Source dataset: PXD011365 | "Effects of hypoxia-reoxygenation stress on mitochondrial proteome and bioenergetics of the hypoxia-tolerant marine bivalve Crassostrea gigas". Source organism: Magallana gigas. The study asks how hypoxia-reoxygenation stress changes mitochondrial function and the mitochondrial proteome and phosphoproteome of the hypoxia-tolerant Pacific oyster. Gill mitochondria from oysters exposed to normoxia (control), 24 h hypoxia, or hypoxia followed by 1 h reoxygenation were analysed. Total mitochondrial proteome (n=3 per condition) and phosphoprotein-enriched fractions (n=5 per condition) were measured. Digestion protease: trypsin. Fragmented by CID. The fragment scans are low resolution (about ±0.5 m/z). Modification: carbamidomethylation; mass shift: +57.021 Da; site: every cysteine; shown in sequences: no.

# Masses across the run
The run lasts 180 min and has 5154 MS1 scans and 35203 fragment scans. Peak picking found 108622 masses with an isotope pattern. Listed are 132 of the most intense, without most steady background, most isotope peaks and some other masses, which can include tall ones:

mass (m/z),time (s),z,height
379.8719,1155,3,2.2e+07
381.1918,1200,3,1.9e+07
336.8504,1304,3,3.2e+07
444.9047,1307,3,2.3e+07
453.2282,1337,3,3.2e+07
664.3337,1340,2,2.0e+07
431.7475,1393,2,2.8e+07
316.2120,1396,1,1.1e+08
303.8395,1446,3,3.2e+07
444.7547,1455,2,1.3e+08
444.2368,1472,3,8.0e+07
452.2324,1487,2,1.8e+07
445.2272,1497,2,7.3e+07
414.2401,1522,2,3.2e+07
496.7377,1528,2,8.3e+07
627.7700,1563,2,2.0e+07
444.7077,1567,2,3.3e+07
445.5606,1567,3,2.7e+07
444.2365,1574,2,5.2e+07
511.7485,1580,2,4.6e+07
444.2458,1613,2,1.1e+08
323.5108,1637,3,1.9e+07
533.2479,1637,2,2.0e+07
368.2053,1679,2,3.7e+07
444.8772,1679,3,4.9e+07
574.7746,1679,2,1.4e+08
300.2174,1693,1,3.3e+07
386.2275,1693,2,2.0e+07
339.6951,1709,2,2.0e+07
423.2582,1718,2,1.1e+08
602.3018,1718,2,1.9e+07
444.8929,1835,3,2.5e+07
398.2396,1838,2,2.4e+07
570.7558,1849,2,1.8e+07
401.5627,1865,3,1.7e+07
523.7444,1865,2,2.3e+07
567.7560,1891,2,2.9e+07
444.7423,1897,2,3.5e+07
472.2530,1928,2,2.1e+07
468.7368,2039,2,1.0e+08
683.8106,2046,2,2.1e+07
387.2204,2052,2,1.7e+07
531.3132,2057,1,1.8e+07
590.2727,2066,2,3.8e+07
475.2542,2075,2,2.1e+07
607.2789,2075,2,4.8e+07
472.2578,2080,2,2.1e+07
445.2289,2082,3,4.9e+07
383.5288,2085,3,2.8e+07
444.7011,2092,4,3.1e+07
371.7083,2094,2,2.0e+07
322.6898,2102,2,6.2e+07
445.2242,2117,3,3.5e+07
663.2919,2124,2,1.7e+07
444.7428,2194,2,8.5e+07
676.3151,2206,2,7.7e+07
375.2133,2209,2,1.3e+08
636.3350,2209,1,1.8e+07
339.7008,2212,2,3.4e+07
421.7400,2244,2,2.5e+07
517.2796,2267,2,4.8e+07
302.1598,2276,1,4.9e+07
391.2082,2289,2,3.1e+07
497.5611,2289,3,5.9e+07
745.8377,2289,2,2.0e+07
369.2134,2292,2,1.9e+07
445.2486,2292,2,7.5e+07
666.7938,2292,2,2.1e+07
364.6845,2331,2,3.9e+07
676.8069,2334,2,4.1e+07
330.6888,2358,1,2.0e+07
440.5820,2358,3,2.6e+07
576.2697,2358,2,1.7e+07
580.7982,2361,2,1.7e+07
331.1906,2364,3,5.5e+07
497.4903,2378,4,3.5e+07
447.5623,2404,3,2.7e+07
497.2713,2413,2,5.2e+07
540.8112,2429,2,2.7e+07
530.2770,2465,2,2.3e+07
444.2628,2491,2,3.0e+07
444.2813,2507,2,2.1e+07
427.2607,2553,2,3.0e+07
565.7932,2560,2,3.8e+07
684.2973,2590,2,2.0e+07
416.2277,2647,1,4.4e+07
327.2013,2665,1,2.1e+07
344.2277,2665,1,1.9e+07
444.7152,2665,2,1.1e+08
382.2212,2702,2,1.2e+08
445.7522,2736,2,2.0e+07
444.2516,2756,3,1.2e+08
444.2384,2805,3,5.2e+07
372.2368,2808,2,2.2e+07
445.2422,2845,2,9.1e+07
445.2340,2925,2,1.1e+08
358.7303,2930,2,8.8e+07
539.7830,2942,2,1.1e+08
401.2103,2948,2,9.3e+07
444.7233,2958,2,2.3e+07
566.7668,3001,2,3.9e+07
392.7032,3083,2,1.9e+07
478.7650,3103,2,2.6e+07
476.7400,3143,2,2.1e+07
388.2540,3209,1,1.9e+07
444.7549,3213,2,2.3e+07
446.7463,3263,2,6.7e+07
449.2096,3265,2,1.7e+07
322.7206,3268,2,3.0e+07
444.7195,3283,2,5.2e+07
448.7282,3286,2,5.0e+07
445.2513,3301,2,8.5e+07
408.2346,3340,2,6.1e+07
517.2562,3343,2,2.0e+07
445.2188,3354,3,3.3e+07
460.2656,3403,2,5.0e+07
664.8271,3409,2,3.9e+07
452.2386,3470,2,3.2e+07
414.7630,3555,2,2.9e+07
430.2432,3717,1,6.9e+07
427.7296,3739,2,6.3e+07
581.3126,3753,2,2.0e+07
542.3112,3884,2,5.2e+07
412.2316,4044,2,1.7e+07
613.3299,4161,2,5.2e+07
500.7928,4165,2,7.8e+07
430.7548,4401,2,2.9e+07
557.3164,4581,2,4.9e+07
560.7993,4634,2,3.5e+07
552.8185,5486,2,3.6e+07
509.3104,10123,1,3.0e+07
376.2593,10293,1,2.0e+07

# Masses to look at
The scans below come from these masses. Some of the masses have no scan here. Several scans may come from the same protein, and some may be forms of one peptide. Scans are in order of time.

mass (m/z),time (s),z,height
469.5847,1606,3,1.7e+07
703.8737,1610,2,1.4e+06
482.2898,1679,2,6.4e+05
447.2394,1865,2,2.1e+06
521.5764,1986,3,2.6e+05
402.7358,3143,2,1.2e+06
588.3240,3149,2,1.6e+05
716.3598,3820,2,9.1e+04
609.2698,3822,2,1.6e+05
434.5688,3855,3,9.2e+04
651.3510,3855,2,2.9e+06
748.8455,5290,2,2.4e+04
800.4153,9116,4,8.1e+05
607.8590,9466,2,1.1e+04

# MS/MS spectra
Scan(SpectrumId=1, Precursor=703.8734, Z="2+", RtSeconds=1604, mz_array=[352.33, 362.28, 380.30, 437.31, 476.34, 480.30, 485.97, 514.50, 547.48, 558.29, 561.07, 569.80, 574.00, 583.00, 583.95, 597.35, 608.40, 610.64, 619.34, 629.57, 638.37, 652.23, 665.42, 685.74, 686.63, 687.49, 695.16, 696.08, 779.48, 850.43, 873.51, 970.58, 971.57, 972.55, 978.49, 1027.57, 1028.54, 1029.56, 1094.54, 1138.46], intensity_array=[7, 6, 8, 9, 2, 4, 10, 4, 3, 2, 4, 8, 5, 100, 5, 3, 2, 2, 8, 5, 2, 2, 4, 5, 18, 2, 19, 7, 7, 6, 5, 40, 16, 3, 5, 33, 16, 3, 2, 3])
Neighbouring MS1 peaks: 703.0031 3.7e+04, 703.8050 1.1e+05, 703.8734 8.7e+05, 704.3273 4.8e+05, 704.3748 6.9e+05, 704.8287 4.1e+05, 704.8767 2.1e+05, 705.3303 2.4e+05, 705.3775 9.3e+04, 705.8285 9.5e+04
Ion assignments: a(3) (352.33); b(3)-H2O (362.28); b(3) (380.30); b(4) or y(8) 2+ (437.31); y(4) (476.34); y(9) 2+ (485.97); y(10) 2+ (514.50); y(5) (547.48); y(11) 2+ (583.00); p-H2O 2+ (695.16); y(8) (873.51); y(9) (970.58); y(9) isotope (971.57); y(10) (1027.57); y(10) isotope (1028.54)
Proposed peptides: {"LEHGPPTQATVTR": "99%"}

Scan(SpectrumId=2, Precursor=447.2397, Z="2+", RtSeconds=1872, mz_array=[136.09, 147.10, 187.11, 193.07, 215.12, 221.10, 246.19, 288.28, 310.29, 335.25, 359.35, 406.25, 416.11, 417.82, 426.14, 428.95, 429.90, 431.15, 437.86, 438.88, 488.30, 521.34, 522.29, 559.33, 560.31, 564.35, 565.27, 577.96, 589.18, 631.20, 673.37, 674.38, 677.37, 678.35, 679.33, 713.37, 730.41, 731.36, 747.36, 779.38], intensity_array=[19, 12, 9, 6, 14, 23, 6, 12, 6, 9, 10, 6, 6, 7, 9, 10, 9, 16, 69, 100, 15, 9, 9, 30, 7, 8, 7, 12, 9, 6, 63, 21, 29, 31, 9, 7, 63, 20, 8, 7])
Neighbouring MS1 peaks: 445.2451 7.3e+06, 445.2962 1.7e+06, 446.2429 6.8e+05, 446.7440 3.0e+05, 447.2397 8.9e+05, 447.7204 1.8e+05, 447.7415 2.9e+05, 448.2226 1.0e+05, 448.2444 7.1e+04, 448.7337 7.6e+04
Ion assignments: y(1) (147.10); a(2) (193.07); b(2) (221.10); y(2) (246.19); b(3) (335.25); y(3) (359.35); b(4) (406.25); p-H2O 2+ (437.86); y(4) (488.30); y(5) (559.33); y(5) isotope (560.31); b(6)-NH3 (631.20); y(6) (673.37); y(6) isotope (674.38); y(7)-NH3 (713.37); y(7) (730.41); y(7) isotope (731.36); b(7) (747.36)
Proposed peptides: {"YGNAELVK": "99%"}

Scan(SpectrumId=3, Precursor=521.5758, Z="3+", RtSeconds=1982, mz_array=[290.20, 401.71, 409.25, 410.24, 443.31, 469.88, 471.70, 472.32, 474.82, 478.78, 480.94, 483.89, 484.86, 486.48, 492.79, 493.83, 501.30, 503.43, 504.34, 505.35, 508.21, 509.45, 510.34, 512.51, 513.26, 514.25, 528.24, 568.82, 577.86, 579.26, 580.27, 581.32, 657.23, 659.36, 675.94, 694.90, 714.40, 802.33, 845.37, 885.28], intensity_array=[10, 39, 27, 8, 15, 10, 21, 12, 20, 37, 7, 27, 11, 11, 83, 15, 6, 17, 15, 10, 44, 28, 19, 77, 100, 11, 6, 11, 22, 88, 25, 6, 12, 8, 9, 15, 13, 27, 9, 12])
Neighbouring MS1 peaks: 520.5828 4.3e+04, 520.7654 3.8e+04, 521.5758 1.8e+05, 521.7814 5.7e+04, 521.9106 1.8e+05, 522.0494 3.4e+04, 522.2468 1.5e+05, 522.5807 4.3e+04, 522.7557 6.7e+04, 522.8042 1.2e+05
Ion assignments: y(5) 2+ (290.20); y(3) (409.25); y(3) isotope (410.24); b(9) 2+ (443.31); y(9)-H2O 2+ (480.94); b(10)-H2O 2+ (483.89); b(10) 2+ or y(14) 3+ (492.79); y(4) (508.21); b(11) 2+ (528.24); b(12)-H2O 2+ (568.82); b(12) 2+ (577.86); y(5) (579.26); y(5) isotope (580.27); b(13) 2+ (659.36); y(13) 2+ or b(14) 2+ (694.90); b(9) (885.28)
Proposed peptides: {"SSGTHDGQDVAVYAR": "99%"}

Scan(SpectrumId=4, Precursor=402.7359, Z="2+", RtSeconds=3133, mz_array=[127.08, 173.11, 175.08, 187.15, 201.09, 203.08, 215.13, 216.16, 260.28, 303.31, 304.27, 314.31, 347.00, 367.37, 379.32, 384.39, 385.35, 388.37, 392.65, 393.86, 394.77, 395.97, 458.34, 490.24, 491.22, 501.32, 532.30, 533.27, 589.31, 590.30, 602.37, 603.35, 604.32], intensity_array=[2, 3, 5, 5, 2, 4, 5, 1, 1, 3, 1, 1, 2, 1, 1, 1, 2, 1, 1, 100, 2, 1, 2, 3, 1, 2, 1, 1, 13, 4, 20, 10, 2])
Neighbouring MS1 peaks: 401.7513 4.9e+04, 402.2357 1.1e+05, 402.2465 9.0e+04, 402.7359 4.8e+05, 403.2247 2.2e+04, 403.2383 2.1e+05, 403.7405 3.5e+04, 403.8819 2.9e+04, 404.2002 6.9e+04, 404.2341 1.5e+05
Ion assignments: a(2) (175.08); b(2) (203.08); p-H2O 2+ (393.86); y(4) (501.32); y(5) (602.37); y(5) isotope (603.35)
Proposed peptides: {"AMTLQLK": "98%"}

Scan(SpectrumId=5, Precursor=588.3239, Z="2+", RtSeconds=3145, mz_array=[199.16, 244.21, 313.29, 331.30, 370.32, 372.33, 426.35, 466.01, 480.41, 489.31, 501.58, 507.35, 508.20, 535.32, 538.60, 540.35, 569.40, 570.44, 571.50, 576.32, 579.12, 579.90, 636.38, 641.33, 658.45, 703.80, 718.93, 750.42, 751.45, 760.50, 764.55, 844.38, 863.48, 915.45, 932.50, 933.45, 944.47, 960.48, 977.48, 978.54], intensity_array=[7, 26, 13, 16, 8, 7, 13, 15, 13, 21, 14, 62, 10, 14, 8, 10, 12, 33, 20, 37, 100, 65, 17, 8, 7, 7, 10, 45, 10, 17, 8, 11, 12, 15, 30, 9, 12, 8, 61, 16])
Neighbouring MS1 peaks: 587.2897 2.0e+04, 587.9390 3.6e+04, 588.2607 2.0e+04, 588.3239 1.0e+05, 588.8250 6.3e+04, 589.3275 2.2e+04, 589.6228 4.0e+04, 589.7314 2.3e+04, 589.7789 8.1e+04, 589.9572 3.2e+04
Ion assignments: b(2) (199.16); y(2) (244.21); b(3) (313.29); y(3) (372.33); b(4) (426.35); y(8)-H2O 2+ (480.41); y(8) 2+ (489.31); y(4) (535.32); b(5) (540.35); p-H2O 2+ (579.12); y(5) (636.38); b(6) (641.33); y(6) (750.42); y(6) isotope (751.45); y(7) (863.48); b(8)-NH3 (915.45); b(8) (932.50); b(8) isotope (933.45); y(8)-NH3 (960.48); y(8) (977.48); y(8) isotope (978.54)
Proposed peptides: {"VVNLNTYQPK": "99%"}

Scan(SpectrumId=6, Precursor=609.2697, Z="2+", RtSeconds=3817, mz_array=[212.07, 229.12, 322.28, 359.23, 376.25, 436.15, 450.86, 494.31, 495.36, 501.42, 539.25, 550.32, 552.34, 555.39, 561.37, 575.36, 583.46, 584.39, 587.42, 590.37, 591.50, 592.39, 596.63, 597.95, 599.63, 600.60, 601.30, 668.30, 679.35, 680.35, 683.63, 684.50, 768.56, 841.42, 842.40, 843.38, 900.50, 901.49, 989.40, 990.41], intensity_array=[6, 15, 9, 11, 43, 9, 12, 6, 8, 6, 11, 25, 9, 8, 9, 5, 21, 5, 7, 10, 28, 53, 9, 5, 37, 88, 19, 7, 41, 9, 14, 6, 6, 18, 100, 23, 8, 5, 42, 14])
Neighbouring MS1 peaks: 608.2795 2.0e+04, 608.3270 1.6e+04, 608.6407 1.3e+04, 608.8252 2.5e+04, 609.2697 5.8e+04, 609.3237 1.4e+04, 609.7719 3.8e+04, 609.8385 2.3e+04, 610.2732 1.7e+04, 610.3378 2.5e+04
Ion assignments: b(2)-NH3 (212.07); b(2) (229.12); y(2) (322.28); b(3)-NH3 (359.23); b(3) (376.25); y(3) (436.15); y(7) 2+ (495.36); b(4) (539.25); y(4) (550.32); y(8) 2+ (552.34); p-H2O 2+ (600.60); b(5) (668.30); y(5) (679.35); y(5) isotope (680.35); y(6) (842.40); y(6) isotope (843.38); y(7) (989.40); y(7) isotope (990.41)
Proposed peptides: {"NNFYENNFR": "99%"}

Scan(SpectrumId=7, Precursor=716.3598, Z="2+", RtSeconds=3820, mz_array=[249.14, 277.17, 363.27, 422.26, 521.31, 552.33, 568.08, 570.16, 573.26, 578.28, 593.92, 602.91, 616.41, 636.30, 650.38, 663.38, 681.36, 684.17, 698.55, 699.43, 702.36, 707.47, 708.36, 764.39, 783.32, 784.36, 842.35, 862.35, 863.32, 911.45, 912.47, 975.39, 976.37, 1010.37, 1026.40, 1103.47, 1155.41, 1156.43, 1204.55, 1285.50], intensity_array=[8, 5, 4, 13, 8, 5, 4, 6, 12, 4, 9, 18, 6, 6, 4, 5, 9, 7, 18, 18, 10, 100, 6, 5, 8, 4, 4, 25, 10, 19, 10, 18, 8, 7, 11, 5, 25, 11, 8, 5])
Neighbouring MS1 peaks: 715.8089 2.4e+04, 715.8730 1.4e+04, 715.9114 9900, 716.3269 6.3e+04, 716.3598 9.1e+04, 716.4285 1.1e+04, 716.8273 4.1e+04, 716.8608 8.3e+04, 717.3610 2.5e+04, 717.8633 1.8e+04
Ion assignments: y(3) (363.27); b(5) (570.16); y(5) (573.26); y(10)-H2O 2+ (593.92); y(10) 2+ (602.91); y(6)-H2O (684.17); y(6) (702.36); p-H2O 2+ (707.47); b(7)-NH3 (842.35); y(7) (862.35); y(7) isotope (863.32); y(8) (975.39); y(8) isotope (976.37); y(9) (1103.47); y(10) (1204.55); b(11) (1285.50)
Proposed peptides: {"LNTQLCEPLSEK": "99%"}

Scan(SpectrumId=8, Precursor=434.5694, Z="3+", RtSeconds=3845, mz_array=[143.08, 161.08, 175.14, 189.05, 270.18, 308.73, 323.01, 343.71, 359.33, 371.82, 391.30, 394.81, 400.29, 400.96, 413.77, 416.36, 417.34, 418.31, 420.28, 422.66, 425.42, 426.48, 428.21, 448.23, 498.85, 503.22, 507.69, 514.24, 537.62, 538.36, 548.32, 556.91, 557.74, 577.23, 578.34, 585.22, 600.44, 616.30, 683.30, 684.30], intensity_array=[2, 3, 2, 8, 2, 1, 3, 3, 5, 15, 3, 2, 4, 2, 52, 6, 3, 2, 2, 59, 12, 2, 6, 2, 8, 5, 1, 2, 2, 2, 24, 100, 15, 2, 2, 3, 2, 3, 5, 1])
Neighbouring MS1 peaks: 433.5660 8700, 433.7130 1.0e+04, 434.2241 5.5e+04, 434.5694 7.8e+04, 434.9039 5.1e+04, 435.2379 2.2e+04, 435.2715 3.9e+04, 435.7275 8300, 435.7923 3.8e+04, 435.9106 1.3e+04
Ion assignments: a(2) (161.08); b(2) (189.05); b(7) 2+ (343.71); y(6) 2+ (359.33); b(8)-H2O 2+ (391.30); b(8) 2+ (400.29); y(9)-H2O 2+ (498.85); y(4) (503.22); b(5) (514.24); y(10)-H2O 2+ (548.32); y(10) 2+ (556.91); b(6) (585.22); y(5) (616.30)
Proposed peptides: {"STVPEATLDIQK": "99%"}

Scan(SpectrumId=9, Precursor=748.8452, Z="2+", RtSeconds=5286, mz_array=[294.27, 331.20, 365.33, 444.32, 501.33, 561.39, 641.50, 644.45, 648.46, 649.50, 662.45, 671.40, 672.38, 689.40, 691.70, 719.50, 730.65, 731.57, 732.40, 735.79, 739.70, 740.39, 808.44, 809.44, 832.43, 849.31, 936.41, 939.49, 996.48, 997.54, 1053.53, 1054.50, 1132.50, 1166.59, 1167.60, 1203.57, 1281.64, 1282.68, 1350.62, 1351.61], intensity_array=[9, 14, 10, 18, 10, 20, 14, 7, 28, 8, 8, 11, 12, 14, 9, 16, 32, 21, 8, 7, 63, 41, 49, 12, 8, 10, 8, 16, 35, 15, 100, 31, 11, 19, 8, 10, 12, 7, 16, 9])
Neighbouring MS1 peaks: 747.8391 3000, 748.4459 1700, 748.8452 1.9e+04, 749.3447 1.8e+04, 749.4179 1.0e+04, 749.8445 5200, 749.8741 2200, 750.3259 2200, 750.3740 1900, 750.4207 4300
Ion assignments: y(2) (294.27); b(3) (331.20); y(3) (365.33); b(4) (444.32); b(5) (501.33); y(5) (561.39); y(12) 2+ (641.50); y(6) (648.46); y(6) isotope (649.50); b(7)-H2O (671.40); b(7)-NH3 (672.38); b(7) (689.40); p-H2O 2+ (739.70); y(7) (808.44); y(7) isotope (809.44); b(8)-NH3 (832.43); b(8) (849.31); b(9) (936.41); y(8) (939.49); y(9) (996.48); y(9) isotope (997.54); y(10) (1053.53); y(10) isotope (1054.50); b(11) (1132.50); y(11) (1166.59); y(11) isotope (1167.60); b(12) (1203.57); y(12) (1281.64); y(12) isotope (1282.68); b(13) (1350.62); b(13) isotope (1351.61)
Proposed peptides: {"NTDLGGMCSPVAFK": "99%"}

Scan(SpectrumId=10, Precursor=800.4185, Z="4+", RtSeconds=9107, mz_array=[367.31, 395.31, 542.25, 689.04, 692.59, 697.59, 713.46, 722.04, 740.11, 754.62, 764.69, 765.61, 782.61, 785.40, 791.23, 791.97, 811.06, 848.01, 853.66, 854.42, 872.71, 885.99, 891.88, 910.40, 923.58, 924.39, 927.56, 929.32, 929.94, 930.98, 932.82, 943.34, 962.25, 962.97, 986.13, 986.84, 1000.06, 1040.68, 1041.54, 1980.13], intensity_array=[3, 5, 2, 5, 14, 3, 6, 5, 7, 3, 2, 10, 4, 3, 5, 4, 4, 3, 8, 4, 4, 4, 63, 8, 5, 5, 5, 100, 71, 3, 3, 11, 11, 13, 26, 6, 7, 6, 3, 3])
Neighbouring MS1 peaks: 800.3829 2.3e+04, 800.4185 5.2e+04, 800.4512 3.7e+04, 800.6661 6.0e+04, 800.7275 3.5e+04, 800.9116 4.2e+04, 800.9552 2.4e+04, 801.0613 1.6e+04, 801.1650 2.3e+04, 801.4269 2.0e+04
Ion assignments: no ion series assigned
Proposed peptides: no reliable match

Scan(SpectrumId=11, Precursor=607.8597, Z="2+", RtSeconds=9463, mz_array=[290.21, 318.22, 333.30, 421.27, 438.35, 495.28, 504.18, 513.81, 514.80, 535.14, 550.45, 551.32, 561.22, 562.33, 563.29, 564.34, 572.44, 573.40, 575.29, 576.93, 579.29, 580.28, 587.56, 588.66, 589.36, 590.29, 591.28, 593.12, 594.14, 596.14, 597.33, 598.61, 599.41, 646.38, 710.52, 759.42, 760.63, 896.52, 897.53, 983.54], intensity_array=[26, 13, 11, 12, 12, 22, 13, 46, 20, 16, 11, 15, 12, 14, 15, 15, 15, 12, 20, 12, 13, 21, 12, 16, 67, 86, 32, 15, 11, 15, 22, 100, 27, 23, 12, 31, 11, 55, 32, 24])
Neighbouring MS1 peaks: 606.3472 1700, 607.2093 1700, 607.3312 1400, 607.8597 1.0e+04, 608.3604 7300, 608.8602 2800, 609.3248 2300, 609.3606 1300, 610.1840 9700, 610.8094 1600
Ion assignments: y(3) (333.30); b(5)-H2O (438.35); b(6)-H2O (551.32); y(5) (575.29); p-H2O 2+ (598.61); y(6) (646.38); y(7) (759.42); b(10) (983.54)
Proposed peptides: {"SVLGVLAELTGR": "99%"}

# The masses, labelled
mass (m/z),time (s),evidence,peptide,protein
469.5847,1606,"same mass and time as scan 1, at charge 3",LEHGPPTQATVTR,pyruvate dehydrogenase (acetyl-transferring) (K1QI11)
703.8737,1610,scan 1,LEHGPPTQATVTR,pyruvate dehydrogenase (acetyl-transferring) (K1QI11)
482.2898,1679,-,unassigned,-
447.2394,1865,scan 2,YGNAELVK,Small ribosomal subunit protein mS35 mitochondrial conserved domain-containing protein (A0A8W8JKB5)
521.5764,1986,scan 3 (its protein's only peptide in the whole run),SSGTHDGQDVAVYAR,alkaline phosphatase (A0A8W8KD78) (rests on one peptide)
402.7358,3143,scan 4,AMTLQLK,Small ribosomal subunit protein mS35 mitochondrial conserved domain-containing protein (A0A8W8JKB5)
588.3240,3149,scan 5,VVNLNTYQPK,Dynein axonemal intermediate chain 4 (A0A8W8MKW1)
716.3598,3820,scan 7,LNTQLCEPLSEK,ADAM 17-like protease (A0A8W8II87)
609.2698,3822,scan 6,NNFYENNFR,Otopetrin-1 (K1PH08)
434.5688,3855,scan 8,STVPEATLDIQK,pyruvate dehydrogenase (acetyl-transferring) (K1QI11)
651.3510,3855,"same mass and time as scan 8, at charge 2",STVPEATLDIQK,pyruvate dehydrogenase (acetyl-transferring) (K1QI11)
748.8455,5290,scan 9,NTDLGGMCSPVAFK,ADAM 17-like protease (A0A8W8II87)
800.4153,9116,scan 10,unassigned,-
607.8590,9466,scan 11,SVLGVLAELTGR,a variant or close relative of pyruvate dehydrogenase (acetyl-transferring) (K1QI11)

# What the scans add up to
- Scans 1, 8 and 11: 3 peptides of pyruvate dehydrogenase (acetyl-transferring) (CGI_10004181, K1QI11, Magallana gigas) or of its close relatives.
- Scans 2 and 4: 2 peptides of Small ribosomal subunit protein mS35 mitochondrial conserved domain-containing protein (A0A8W8JKB5, Magallana gigas). These scans cover residues 117-124 and 219-225 of its 350 residues.
- Scans 7 and 9: 2 peptides of ADAM 17-like protease (A0A8W8II87, Magallana gigas). These scans cover residues 343-356 and 592-603 of its 716 residues.